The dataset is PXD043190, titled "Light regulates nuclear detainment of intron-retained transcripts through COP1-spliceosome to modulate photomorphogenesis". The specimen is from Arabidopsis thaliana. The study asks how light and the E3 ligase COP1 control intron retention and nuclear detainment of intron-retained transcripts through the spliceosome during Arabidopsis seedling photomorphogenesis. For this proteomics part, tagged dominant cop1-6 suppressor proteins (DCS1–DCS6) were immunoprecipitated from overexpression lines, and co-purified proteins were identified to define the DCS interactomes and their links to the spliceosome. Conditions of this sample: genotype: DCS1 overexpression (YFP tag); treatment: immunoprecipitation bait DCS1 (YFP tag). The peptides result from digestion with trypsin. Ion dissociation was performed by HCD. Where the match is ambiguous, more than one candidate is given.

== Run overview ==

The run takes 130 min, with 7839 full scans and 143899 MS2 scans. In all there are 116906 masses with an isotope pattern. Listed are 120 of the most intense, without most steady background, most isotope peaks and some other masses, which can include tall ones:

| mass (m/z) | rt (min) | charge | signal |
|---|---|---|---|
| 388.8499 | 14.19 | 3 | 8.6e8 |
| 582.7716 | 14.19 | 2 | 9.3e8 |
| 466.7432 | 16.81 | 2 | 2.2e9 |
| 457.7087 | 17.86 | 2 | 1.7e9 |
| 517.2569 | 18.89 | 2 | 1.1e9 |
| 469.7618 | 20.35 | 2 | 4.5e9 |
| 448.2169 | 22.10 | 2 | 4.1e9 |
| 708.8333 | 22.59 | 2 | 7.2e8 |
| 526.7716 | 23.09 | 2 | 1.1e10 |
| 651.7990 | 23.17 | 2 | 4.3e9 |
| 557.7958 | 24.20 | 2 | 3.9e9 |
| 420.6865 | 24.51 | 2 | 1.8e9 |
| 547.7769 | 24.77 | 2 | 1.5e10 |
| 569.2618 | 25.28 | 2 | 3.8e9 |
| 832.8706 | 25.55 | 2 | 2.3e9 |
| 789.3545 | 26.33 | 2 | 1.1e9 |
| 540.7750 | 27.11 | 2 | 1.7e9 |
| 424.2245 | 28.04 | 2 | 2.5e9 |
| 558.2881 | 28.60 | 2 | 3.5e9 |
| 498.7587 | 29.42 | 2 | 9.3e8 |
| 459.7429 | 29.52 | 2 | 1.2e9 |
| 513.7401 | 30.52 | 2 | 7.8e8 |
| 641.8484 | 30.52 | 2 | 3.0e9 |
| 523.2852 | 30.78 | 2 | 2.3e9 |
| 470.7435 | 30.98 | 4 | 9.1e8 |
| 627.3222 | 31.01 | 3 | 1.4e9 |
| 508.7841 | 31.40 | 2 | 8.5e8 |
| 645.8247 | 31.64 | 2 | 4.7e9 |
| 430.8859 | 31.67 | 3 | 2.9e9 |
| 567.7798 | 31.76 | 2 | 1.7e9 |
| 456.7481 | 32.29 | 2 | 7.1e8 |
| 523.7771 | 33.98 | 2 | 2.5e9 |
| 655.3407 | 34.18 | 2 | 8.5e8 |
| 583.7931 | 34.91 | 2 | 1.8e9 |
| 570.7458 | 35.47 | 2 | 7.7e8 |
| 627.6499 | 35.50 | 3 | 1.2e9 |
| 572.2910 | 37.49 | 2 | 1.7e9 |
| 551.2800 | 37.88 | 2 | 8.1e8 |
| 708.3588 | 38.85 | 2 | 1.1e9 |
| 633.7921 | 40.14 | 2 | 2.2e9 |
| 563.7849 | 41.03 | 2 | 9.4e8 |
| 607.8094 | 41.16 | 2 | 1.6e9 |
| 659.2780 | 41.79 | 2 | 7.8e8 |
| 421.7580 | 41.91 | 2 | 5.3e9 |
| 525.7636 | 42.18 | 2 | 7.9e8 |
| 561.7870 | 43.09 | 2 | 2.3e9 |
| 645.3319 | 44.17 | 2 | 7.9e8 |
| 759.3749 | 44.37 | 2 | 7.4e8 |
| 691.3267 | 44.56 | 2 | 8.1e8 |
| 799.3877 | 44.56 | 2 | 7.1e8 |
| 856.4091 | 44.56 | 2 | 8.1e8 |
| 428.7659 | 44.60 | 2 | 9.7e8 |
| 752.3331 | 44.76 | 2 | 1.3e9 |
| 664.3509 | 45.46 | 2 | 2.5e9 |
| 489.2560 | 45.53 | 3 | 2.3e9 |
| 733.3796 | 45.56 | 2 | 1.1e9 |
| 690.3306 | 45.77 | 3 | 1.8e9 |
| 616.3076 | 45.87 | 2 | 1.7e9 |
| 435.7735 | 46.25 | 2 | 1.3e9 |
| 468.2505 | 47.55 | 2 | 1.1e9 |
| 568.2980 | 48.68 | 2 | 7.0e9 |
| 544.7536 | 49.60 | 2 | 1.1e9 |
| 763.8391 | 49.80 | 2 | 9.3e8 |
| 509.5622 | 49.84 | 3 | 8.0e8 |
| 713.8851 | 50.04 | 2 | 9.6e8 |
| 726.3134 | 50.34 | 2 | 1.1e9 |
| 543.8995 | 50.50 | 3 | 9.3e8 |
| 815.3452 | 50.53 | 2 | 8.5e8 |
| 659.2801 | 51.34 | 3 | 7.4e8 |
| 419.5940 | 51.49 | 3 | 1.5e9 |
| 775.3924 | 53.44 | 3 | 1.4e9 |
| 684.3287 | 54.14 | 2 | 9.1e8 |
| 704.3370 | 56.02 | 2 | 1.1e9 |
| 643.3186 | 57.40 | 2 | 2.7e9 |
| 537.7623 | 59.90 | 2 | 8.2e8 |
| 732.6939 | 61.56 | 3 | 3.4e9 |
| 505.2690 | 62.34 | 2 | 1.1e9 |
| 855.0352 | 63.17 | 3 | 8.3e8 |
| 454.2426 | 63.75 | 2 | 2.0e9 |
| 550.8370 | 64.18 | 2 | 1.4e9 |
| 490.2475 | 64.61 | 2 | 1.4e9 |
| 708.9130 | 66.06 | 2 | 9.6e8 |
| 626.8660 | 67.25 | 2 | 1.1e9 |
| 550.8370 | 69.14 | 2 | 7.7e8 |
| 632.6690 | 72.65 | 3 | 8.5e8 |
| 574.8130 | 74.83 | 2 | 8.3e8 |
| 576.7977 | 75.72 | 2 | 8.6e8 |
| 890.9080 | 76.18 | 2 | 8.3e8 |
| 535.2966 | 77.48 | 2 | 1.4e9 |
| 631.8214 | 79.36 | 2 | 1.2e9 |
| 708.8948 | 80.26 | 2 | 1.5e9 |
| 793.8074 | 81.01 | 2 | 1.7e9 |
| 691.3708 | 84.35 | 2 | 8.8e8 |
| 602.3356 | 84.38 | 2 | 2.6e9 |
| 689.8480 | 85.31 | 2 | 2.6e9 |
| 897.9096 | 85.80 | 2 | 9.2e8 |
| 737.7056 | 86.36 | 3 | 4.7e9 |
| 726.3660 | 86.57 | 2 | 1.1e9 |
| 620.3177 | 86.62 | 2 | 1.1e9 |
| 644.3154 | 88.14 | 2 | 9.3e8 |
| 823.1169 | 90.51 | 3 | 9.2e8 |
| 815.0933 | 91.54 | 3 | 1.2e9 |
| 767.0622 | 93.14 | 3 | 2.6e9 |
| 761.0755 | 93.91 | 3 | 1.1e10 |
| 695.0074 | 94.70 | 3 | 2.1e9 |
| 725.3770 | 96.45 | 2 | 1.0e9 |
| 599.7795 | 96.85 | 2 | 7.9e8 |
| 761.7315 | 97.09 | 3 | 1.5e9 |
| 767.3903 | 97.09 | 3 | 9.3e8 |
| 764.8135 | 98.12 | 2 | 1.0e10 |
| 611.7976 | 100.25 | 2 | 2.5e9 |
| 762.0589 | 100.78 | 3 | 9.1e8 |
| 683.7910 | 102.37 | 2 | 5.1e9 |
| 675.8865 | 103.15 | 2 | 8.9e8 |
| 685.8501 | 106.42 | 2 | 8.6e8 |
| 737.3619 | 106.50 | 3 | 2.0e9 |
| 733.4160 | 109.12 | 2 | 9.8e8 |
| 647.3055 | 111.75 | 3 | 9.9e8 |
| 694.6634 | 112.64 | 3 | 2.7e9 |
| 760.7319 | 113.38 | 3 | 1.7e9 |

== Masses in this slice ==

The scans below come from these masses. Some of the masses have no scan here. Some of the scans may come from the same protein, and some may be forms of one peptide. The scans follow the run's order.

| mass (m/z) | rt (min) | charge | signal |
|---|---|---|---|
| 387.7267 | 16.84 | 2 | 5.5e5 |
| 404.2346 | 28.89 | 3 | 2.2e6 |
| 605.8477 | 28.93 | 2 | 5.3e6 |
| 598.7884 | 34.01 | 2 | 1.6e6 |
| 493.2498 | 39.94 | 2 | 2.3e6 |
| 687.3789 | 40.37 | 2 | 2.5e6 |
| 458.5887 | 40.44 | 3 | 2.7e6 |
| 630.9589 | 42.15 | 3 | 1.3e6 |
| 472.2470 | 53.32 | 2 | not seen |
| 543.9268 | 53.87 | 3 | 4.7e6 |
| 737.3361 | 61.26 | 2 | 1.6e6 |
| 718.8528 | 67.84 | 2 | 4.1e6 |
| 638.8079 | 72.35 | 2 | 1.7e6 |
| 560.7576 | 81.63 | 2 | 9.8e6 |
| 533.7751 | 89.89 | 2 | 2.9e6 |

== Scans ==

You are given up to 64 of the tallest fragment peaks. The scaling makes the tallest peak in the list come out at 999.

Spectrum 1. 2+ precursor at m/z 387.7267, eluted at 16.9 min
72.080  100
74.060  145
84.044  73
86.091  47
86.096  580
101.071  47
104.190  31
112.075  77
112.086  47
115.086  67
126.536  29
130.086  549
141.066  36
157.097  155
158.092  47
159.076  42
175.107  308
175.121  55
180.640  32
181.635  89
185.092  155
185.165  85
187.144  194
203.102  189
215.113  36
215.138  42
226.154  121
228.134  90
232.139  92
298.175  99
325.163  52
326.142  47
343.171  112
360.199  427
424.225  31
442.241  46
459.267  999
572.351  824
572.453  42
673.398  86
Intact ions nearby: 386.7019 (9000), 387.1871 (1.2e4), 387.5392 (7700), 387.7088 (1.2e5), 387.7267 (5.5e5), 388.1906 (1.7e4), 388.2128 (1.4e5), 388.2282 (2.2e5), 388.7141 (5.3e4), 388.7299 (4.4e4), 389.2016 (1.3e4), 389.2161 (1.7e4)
Peptide candidates:
1. TTIVQGR: very high
Fragment annotation:
| m/z | ion |
|---|---|
| 175.12 | y1 |
| 232.14 | y2 |
| 360.20 | y3 |
| 459.27 | y4 |
| 572.35 | y5 |
| 673.40 | y6 |
| 203.10 | b2 |
| 158.09 | y1-NH3 |
| 215.11 | y2-NH3 |
| 343.17 | y3-NH3 |
| 442.24 | y4-NH3 |
| 185.09 | b2-H2O |
| 298.18 | b3-H2O |
| 74.06 | a1 |
| 175.11 | a2 |
| 187.14 | TI-CO internal |
| 215.14 | TI internal |
| 228.13 | VQ internal |
| 72.08 | imm(V) |
| 84.04 | imm(Q-NH3) |
| 86.10 | imm(L/I) |
| 101.07 | imm(Q) |
| 112.09 | imm(R-NH3) |

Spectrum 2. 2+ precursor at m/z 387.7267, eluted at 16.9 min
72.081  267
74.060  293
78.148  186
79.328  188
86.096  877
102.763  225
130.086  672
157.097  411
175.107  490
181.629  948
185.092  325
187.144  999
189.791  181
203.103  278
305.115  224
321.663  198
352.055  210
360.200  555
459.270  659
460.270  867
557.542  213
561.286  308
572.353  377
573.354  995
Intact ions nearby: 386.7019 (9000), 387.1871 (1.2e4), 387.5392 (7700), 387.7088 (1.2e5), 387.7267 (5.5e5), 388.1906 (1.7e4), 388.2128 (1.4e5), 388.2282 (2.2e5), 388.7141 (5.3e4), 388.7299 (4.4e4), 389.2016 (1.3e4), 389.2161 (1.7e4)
Same precursor as scan 1 and at about the same time. Recurring here: scan 1's b2, y3, y4 and y5.
Peptide candidates:
1. TTIVQGR: high
Fragment annotation:
| m/z | ion |
|---|---|
| 360.20 | y3 |
| 459.27 | y4 |
| 572.35 | y5 |
| 203.10 | b2 |
| 185.09 | b2-H2O |
| 74.06 | a1 |
| 175.11 | a2 |
| 72.08 | imm(V) |
| 86.10 | imm(L/I) |

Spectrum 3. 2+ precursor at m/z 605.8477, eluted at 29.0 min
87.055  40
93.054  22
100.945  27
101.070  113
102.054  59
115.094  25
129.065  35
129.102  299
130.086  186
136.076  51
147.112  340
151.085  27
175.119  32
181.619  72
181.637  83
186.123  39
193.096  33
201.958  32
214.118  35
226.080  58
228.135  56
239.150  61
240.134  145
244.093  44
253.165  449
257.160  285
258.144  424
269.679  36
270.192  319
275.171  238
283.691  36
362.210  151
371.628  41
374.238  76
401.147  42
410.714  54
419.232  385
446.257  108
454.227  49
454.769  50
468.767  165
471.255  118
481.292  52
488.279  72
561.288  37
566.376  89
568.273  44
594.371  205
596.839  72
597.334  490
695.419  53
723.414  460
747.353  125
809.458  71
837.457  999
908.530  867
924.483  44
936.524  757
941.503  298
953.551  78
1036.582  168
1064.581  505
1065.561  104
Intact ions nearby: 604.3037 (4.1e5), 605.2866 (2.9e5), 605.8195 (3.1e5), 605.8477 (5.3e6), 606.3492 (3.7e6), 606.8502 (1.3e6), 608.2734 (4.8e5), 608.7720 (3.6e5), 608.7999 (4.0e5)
Peptide candidates:
1. LRPNLENVQK: very high
Fragment annotation:
| m/z | ion |
|---|---|
| 147.11 | y1 |
| 275.17 | y2 |
| 374.24 | y3 |
| 488.28 | y4 |
| 941.50 | y8 |
| 471.26 | y8^2 |
| 270.19 | b2 |
| 481.29 | b4 |
| 594.37 | b5 |
| 723.41 | b6 |
| 362.21 | b6^2 |
| 837.46 | b7 |
| 419.23 | b7^2 |
| 936.52 | b8 |
| 468.77 | b8^2 |
| 1064.58 | b9 |
| 129.10 | y1-H2O |
| 130.09 | y1-NH3 |
| 257.16 | y2-H2O |
| 258.14 | y2-NH3 |
| 924.48 | y8-NH3 |
| 253.17 | b2-NH3 |
| 410.71 | b7-NH3^2 |
| 566.38 | a5 |
| 695.42 | a6 |
| 809.46 | a7 |
| 908.53 | a8 |
| 1036.58 | a9 |
| 596.84 | precursor-H2O^2 |
| 597.33 | precursor-NH3^2 |
| 186.12 | NV-CO internal |
| 214.12 | NV internal |
| 226.08 | EN-H2O internal |
| 228.14 | NL internal |
| 244.09 | EN internal |
| 454.23 | PNLE internal |
| 568.27 | PNLEN internal |
| 87.06 | imm(N) |
| 101.07 | imm(Q) |
| 102.05 | imm(E) |

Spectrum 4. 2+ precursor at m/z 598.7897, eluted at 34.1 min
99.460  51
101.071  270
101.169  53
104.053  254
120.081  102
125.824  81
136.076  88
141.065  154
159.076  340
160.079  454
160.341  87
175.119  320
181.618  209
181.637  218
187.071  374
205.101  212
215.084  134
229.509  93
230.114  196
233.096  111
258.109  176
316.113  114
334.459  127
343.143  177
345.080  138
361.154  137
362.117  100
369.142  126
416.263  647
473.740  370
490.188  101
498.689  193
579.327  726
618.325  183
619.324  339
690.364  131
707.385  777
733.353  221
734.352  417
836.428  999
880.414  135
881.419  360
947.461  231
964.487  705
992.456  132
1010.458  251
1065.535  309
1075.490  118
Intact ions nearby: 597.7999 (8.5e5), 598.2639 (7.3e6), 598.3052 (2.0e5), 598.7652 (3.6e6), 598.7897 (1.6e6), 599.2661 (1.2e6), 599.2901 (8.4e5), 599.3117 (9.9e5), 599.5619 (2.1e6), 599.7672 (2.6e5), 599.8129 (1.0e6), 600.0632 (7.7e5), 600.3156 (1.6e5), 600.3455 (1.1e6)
Peptide candidates:
1. MTQEQYGALR: very high
Fragment annotation:
| m/z | ion |
|---|---|
| 175.12 | y1 |
| 416.26 | y4 |
| 579.33 | y5 |
| 707.39 | y6 |
| 836.43 | y7 |
| 964.49 | y8 |
| 1065.54 | y9 |
| 233.10 | b2 |
| 361.15 | b3 |
| 690.36 | y6-NH3 |
| 947.46 | y8-NH3 |
| 473.74 | y8-H2O^2 |
| 215.08 | b2-H2O |
| 343.14 | b3-H2O |
| 205.10 | a2 |
| 230.11 | TQ internal |
| 258.11 | QE internal |
| 101.07 | imm(Q) |
| 104.05 | imm(M) |
| 136.08 | imm(Y) |
Further peaks fit a co-eluting peptide: GEEFDGSEAVR/2 at m/z 598.26, with b2 187.07, b3 316.11, y6 618.33, y7 733.35, y8 880.41

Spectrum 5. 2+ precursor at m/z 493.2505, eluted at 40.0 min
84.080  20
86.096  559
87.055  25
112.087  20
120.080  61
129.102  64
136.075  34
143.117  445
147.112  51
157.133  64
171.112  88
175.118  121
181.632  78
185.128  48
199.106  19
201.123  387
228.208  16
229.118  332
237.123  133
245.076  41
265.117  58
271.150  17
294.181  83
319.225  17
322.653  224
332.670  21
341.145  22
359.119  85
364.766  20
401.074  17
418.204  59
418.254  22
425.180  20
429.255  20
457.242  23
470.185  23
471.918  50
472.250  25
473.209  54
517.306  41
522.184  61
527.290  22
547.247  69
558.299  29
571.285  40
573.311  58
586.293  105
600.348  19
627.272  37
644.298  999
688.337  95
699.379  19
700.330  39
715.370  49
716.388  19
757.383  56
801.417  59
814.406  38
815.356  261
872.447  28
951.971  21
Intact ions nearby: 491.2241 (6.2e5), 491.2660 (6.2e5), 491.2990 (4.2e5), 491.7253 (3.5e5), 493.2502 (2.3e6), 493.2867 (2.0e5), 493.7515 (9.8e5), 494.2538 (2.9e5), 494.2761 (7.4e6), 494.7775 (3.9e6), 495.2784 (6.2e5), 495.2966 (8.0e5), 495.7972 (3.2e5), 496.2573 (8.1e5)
Peptide candidates:
1. DLIPENER: high
Fragment annotation:
| m/z | ion |
|---|---|
| 175.12 | y1 |
| 418.20 | y3 |
| 547.25 | y4 |
| 644.30 | y5 |
| 322.65 | y5^2 |
| 757.38 | y6 |
| 229.12 | b2 |
| 627.27 | y5-NH3 |
| 201.12 | a2 |
| 341.15 | PEN internal |
| 470.19 | PENE internal |
| 86.10 | imm(L/I) |
| 87.06 | imm(N) |
| 112.09 | imm(R-NH3) |

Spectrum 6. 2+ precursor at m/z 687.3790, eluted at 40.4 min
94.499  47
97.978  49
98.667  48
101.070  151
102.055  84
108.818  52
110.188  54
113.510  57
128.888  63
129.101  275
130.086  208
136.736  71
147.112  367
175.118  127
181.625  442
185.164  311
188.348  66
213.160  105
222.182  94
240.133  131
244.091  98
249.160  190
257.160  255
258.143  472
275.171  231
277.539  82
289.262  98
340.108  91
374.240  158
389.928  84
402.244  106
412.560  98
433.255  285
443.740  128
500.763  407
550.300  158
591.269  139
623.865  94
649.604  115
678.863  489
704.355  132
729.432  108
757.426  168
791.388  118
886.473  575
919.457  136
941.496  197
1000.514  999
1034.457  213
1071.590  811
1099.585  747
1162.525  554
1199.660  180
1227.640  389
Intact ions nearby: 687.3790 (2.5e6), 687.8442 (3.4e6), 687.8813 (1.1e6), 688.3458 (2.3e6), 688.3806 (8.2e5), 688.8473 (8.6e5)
Against scan 3, the neutral mass is about 163.06 Da heavier. The peaks in common include that scan's y1, y2, y3 and y8. Moved by the same mass, divided by the ion's charge: that scan's b2 to 433.26 (b3 here), b5 to 757.43 (b6 here), b6 to 886.47 (b7 here), b6^2 to 443.74 (b7^2 here), b7 to 1000.51 (b8 here).
Peptide candidates:
1. YLRPNLENVQK: very high
Fragment annotation:
| m/z | ion |
|---|---|
| 147.11 | y1 |
| 275.17 | y2 |
| 374.24 | y3 |
| 941.50 | y8 |
| 433.26 | b3 |
| 757.43 | b6 |
| 886.47 | b7 |
| 443.74 | b7^2 |
| 1000.51 | b8 |
| 500.76 | b8^2 |
| 1099.59 | b9 |
| 550.30 | b9^2 |
| 1227.64 | b10 |
| 129.10 | y1-H2O |
| 130.09 | y1-NH3 |
| 257.16 | y2-H2O |
| 258.14 | y2-NH3 |
| 249.16 | a2 |
| 729.43 | a6 |
| 1071.59 | a9 |
| 678.86 | precursor-NH3^2 |
| 244.09 | EN internal |
| 101.07 | imm(Q) |
| 102.06 | imm(E) |

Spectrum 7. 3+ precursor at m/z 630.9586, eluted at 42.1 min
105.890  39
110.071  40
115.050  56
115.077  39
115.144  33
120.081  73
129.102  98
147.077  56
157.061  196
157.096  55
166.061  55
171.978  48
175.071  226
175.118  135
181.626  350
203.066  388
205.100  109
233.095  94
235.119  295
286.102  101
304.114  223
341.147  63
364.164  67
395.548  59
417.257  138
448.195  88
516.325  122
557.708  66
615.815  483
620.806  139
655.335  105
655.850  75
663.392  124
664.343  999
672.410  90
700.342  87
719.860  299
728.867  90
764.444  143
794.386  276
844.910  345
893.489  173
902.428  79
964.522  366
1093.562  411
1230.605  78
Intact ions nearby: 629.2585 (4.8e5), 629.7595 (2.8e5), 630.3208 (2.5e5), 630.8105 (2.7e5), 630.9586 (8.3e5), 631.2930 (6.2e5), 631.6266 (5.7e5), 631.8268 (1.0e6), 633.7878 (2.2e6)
Peptide candidates:
1. SDTMEPHEAETFVNKR: very high
Fragment annotation:
| m/z | ion |
|---|---|
| 175.12 | y1 |
| 417.26 | y3 |
| 516.33 | y4 |
| 663.39 | y5 |
| 764.44 | y6 |
| 893.49 | y7 |
| 964.52 | y8 |
| 1093.56 | y9 |
| 1230.61 | y10 |
| 615.82 | y10^2 |
| 664.34 | y11^2 |
| 728.87 | y12^2 |
| 794.39 | y13^2 |
| 844.91 | y14^2 |
| 902.43 | y15^2 |
| 203.07 | b2 |
| 304.11 | b3 |
| 655.34 | y11-H2O^2 |
| 719.86 | y12-H2O^2 |
| 286.10 | b3-H2O |
| 175.07 | a2 |
| 205.10 | TM-CO internal |
| 233.10 | TM internal |
| 235.12 | PH internal |
| 364.16 | EPH internal |
| 110.07 | imm(H) |
| 120.08 | imm(F) |

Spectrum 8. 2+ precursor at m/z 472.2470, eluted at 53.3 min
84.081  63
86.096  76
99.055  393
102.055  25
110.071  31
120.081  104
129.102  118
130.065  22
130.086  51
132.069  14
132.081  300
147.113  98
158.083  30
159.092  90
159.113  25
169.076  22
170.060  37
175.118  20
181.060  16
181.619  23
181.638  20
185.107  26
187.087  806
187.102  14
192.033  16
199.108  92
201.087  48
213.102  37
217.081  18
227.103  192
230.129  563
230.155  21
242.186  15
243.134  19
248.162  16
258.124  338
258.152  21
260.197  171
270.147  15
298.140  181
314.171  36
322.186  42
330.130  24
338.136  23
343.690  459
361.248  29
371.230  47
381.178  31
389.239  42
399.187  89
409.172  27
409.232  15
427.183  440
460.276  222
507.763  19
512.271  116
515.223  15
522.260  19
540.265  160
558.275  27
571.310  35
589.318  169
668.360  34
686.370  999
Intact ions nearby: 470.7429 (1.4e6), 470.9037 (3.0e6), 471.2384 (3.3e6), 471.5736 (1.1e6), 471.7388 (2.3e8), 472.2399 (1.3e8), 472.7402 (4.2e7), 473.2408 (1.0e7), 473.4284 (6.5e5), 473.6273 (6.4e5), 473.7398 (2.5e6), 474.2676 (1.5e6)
Peptide candidates:
1. AWPEAELK: very high
Fragment annotation:
| m/z | ion |
|---|---|
| 147.11 | y1 |
| 260.20 | y2 |
| 389.24 | y3 |
| 460.28 | y4 |
| 589.32 | y5 |
| 686.37 | y6 |
| 343.69 | y6^2 |
| 258.12 | b2 |
| 129.10 | y1-H2O |
| 130.09 | y1-NH3 |
| 242.19 | y2-H2O |
| 371.23 | y3-H2O |
| 571.31 | y5-H2O |
| 668.36 | y6-H2O |
| 230.13 | a2 |
| 199.11 | PE-CO internal |
| 201.09 | EA internal |
| 227.10 | PE internal |
| 243.13 | EL internal |
| 298.14 | PEA internal |
| 314.17 | AEL internal |
| 330.13 | EAE internal |
| 427.18 | PEAE internal |
| 540.27 | PEAEL internal |
| 84.08 | imm(K-NH3) |
| 86.10 | imm(L/I) |
| 102.06 | imm(E) |
| 159.09 | imm(W) |

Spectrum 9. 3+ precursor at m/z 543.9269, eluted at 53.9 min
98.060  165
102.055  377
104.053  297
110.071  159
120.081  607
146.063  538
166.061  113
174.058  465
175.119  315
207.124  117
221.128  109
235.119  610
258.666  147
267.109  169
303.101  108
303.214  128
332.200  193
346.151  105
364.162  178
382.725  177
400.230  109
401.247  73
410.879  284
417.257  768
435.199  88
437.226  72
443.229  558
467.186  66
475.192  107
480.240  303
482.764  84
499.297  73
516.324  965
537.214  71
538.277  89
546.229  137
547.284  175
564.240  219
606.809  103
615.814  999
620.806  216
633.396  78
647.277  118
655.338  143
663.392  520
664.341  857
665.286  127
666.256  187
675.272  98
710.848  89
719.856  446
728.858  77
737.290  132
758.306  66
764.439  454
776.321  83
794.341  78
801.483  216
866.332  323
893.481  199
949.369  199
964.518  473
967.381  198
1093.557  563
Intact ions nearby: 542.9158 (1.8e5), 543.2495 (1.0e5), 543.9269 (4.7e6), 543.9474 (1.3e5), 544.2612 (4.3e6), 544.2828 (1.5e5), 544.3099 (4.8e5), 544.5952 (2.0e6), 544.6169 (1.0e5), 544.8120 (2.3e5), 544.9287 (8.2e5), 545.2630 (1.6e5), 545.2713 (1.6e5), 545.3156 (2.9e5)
Relative to scan 7, this peptide measures about 261.10 Da lighter. Shared peaks include scan 7's y5, y6, y7, y8, y9, y10^2, y11^2 and y12^2.
Peptide candidates:
1. [Acetyl]-MEPHEAETFVNKR: very high
Fragment annotation:
| m/z | ion |
|---|---|
| 175.12 | y1 |
| 303.21 | y2 |
| 417.26 | y3 |
| 516.32 | y4 |
| 258.67 | y4^2 |
| 663.39 | y5 |
| 332.20 | y5^2 |
| 764.44 | y6 |
| 382.73 | y6^2 |
| 893.48 | y7 |
| 964.52 | y8 |
| 482.76 | y8^2 |
| 1093.56 | y9 |
| 547.28 | y9^2 |
| 615.81 | y10^2 |
| 410.88 | y10^3 |
| 664.34 | y11^2 |
| 443.23 | y11^3 |
| 728.86 | y12^2 |
| 174.06 | b1 |
| 303.10 | b2 |
| 537.21 | b4 |
| 666.26 | b5 |
| 737.29 | b6 |
| 866.33 | b7 |
| 967.38 | b8 |
| 400.23 | y3-NH3 |
| 499.30 | y4-NH3 |
| 538.28 | y9-H2O^2 |
| 606.81 | y10-H2O^2 |
| 655.34 | y11-H2O^2 |
| 719.86 | y12-H2O^2 |
| 949.37 | b8-H2O |
| 475.19 | b8-H2O^2 |
| 146.06 | a1 |
| 207.12 | PH-CO internal |
| 235.12 | PH internal |
| 267.11 | HE internal |
| 346.15 | EPH-H2O internal |
| 364.16 | EPH internal |
| 435.20 | PHEA internal |
| 467.19 | HEAE internal |
| 564.24 | PHEAE internal |
| 665.29 | PHEAET internal |
| 102.06 | imm(E) |
| 104.05 | imm(M) |
| 110.07 | imm(H) |
| 120.08 | imm(F) |

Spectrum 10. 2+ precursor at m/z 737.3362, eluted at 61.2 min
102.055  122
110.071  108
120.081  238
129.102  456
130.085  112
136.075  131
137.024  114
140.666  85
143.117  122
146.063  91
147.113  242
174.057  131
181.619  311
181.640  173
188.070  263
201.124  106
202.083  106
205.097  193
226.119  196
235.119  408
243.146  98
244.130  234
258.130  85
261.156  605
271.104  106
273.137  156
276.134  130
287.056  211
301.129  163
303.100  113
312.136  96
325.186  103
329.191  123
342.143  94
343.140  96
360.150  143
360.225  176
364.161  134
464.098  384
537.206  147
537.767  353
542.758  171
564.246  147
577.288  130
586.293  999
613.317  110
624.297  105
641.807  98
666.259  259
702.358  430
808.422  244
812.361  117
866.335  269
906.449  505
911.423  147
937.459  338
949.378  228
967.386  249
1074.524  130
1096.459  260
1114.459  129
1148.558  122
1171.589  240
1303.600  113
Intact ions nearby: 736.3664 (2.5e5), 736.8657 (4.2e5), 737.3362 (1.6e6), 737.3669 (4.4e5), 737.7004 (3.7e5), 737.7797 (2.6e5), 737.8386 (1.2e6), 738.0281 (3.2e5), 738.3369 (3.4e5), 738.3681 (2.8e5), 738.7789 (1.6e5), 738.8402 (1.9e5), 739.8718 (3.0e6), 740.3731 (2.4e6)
Against scan 9, the neutral mass is about 156.10 Da lighter. Shared peaks include scan 9's b1, b2, b4, b5, b7 and b8. Moved by the same mass: scan 9's y2 to 147.11 (y1 here), y3 to 261.16 (y2 here), y4 to 360.23 (y3 here), y8 to 808.42 (y7 here), y9 to 937.46 (y8 here).
Peptide candidates:
1. [Acetyl]-MEPHEAETFVNK: very high
Fragment annotation:
| m/z | ion |
|---|---|
| 147.11 | y1 |
| 261.16 | y2 |
| 360.23 | y3 |
| 808.42 | y7 |
| 937.46 | y8 |
| 1074.52 | y9 |
| 537.77 | y9^2 |
| 1171.59 | y10 |
| 586.29 | y10^2 |
| 174.06 | b1 |
| 303.10 | b2 |
| 537.21 | b4 |
| 666.26 | b5 |
| 866.34 | b7 |
| 967.39 | b8 |
| 1114.46 | b9 |
| 129.10 | y1-H2O |
| 130.09 | y1-NH3 |
| 243.15 | y2-H2O |
| 244.13 | y2-NH3 |
| 577.29 | y10-H2O^2 |
| 641.81 | y11-H2O^2 |
| 360.15 | b6-H2O^2 |
| 949.38 | b8-H2O |
| 1096.46 | b9-H2O |
| 146.06 | a1 |
| 235.12 | PH internal |
| 364.16 | EPH internal |
| 564.25 | PHEAE internal |
| 102.06 | imm(E) |
| 110.07 | imm(H) |
| 120.08 | imm(F) |

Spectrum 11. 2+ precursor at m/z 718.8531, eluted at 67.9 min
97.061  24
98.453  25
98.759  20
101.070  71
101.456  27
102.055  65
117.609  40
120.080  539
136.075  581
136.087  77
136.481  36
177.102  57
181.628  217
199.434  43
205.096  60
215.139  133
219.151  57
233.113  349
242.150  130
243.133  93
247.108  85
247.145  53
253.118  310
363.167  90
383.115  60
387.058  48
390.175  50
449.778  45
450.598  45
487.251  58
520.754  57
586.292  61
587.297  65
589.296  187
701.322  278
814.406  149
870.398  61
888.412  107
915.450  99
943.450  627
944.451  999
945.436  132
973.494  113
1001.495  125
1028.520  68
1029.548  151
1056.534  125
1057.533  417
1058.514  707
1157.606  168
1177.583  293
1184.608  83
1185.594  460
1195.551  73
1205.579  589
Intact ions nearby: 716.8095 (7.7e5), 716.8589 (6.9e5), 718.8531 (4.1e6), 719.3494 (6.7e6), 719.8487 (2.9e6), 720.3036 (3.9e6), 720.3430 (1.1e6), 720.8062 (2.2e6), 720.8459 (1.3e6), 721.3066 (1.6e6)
Peptide candidates:
1. RLNSDDLEIQYA: very high
Fragment annotation:
| m/z | ion |
|---|---|
| 253.12 | y2 |
| 586.29 | b5 |
| 701.32 | b6 |
| 814.41 | b7 |
| 943.45 | b8 |
| 1056.53 | b9 |
| 363.17 | y3-H2O |
| 915.45 | a8 |
| 101.07 | imm(Q) |
| 102.06 | imm(E) |
| 136.08 | imm(Y) |

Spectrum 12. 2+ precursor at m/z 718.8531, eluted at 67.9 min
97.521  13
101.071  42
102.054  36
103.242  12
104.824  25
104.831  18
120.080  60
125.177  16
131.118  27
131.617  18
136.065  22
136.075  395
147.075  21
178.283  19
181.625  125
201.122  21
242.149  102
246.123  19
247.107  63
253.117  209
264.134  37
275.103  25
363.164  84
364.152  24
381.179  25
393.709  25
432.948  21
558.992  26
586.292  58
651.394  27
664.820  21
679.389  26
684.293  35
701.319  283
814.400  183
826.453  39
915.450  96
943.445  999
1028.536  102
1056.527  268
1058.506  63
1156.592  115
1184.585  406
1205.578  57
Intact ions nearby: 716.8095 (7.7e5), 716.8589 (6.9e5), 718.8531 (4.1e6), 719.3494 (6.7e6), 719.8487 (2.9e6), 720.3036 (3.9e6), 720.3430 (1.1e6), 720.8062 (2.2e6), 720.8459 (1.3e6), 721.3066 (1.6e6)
Same precursor as scan 11 and at about the same time. Recurring here: that scan's b5, b6, b7, b8, b9 and y2.
Peptide candidates:
1. RLNSDDLEIQYA: very high
Fragment annotation:
| m/z | ion |
|---|---|
| 253.12 | y2 |
| 381.18 | y3 |
| 586.29 | b5 |
| 701.32 | b6 |
| 814.40 | b7 |
| 943.45 | b8 |
| 1056.53 | b9 |
| 1184.59 | b10 |
| 363.16 | y3-H2O |
| 364.15 | y3-NH3 |
| 684.29 | b6-NH3 |
| 915.45 | a8 |
| 1028.54 | a9 |
| 1156.59 | a10 |
| 242.15 | IQ internal |
| 101.07 | imm(Q) |
| 102.05 | imm(E) |
| 136.08 | imm(Y) |

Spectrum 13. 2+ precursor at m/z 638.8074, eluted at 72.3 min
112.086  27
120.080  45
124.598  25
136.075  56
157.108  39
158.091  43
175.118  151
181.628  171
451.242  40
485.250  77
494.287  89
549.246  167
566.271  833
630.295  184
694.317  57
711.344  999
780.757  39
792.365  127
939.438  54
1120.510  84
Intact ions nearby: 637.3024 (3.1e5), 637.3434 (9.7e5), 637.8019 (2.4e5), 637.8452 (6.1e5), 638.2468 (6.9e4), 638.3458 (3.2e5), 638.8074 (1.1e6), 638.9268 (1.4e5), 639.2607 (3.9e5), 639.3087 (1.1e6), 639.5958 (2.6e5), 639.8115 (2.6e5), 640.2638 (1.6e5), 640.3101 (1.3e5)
Peptide candidates:
1. RFFDPEFYR: very high
Fragment annotation:
| m/z | ion |
|---|---|
| 175.12 | y1 |
| 485.25 | y3 |
| 711.34 | y5 |
| 1120.51 | y8 |
| 451.24 | b3 |
| 566.27 | b4 |
| 792.37 | b6 |
| 939.44 | b7 |
| 157.11 | y1-H2O |
| 158.09 | y1-NH3 |
| 694.32 | y5-NH3 |
| 549.25 | b4-NH3 |
| 630.30 | precursor-NH3^2 |
| 112.09 | imm(R-NH3) |
| 120.08 | imm(F) |
| 136.08 | imm(Y) |

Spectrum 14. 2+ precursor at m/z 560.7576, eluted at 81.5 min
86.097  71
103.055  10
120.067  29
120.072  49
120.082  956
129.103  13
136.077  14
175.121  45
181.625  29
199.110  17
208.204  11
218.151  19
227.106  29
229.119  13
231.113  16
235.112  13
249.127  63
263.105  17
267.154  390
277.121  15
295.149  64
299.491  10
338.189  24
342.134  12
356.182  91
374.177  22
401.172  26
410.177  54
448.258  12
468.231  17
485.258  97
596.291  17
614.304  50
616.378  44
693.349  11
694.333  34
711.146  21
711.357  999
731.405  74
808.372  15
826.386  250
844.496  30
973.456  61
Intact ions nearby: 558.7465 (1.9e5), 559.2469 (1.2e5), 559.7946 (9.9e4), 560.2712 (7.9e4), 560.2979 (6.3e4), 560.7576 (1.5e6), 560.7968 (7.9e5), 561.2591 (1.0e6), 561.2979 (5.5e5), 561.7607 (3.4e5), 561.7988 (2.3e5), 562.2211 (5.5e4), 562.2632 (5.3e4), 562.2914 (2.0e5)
Against scan 13, the neutral mass is about 156.10 Da lighter. The peaks in common include that scan's y1, y3 and y5. Shifted by that mass: scan 13's b3 to 295.15 (b2 here), b4 to 410.18 (b3 here).
Peptide candidates:
1. FFDPEFYR: very high
Fragment annotation:
| m/z | ion |
|---|---|
| 175.12 | y1 |
| 338.19 | y2 |
| 485.26 | y3 |
| 614.30 | y4 |
| 711.36 | y5 |
| 356.18 | y5^2 |
| 826.39 | y6 |
| 973.46 | y7 |
| 295.15 | b2 |
| 410.18 | b3 |
| 468.23 | y3-NH3 |
| 596.29 | y4-H2O |
| 693.35 | y5-H2O |
| 694.33 | y5-NH3 |
| 808.37 | y6-H2O |
| 267.15 | a2 |
| 199.11 | PE-CO internal |
| 227.11 | PE internal |
| 235.11 | FD-CO internal |
| 249.13 | EF-CO internal |
| 263.11 | FD internal |
| 277.12 | EF internal |
| 342.13 | DPE internal |
| 374.18 | PEF internal |
| 120.08 | imm(F) |
| 136.08 | imm(Y) |

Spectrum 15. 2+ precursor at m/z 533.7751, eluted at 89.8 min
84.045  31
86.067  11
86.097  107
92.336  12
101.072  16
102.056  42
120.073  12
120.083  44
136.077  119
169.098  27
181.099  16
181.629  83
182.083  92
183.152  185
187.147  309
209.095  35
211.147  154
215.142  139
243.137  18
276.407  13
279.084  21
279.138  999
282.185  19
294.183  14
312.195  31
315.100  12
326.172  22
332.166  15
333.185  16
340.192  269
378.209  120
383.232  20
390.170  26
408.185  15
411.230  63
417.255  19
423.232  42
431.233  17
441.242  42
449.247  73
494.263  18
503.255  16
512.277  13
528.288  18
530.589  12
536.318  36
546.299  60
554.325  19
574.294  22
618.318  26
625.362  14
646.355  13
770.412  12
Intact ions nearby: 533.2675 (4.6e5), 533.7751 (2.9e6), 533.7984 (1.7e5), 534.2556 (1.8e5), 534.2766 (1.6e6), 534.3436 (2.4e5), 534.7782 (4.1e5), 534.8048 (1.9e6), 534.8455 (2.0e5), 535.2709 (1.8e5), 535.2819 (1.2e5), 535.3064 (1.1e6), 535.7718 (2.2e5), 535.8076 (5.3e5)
Peptide candidates:
1. TLYAPIEPY: very high
Fragment annotation:
| m/z | ion |
|---|---|
| 182.08 | y1 |
| 279.14 | y2 |
| 408.19 | y3 |
| 618.32 | y5 |
| 215.14 | b2 |
| 378.21 | b3 |
| 449.25 | b4 |
| 546.30 | b5 |
| 390.17 | y3-H2O |
| 503.26 | y4-H2O |
| 431.23 | b4-H2O |
| 528.29 | b5-H2O |
| 770.41 | b7-H2O |
| 187.15 | a2 |
| 169.10 | AP internal |
| 183.15 | PI-CO internal |
| 211.15 | PI internal |
| 243.14 | IE internal |
| 282.19 | API internal |
| 332.17 | YAP internal |
| 340.19 | PIE internal |
| 411.23 | APIE internal |
| 84.05 | imm(E-H2O) |
| 86.10 | imm(L/I) |
| 102.06 | imm(E) |
| 136.08 | imm(Y) |

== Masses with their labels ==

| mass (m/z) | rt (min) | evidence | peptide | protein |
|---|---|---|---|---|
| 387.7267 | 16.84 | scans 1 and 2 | TTIVQGR | PIP |
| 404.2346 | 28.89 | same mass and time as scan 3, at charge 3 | LRPNLENVQK | PIP |
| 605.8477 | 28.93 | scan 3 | LRPNLENVQK | PIP |
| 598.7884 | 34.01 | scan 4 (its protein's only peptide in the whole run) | MTQEQYGALR | GATA-type transcription activator N-terminal domain-containing protein (A0A384KZA2) (rests on one peptide) |
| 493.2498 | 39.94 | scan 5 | DLIPENER | PIP |
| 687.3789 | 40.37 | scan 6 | YLRPNLENVQK | PIP |
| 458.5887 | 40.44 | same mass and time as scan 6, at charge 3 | YLRPNLENVQK | PIP |
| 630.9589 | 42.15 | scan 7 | SDTMEPHEAETFVNKR | PIP |
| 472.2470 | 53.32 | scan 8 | AWPEAELK | PIP |
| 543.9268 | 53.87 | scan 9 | [Acetyl]-MEPHEAETFVNKR | PIP |
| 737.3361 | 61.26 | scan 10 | [Acetyl]-MEPHEAETFVNK | PIP |
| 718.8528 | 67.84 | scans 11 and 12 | RLNSDDLEIQYA | PIP |
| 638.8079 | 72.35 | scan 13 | RFFDPEFYR | PIP |
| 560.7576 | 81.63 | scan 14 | FFDPEFYR | PIP |
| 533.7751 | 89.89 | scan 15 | TLYAPIEPY | PIP |

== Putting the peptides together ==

- Scans 1, 2, 3, 5, 6, 7, 8, 9, 10, 11, 12, 13, 14 and 15: 12 peptides of Proline iminopeptidase (PIP, P93732). These scans cover residues 49-73, 116-124, 226-233, 244-255, 269-279, 321-327 and 343-350 of its 380 residues.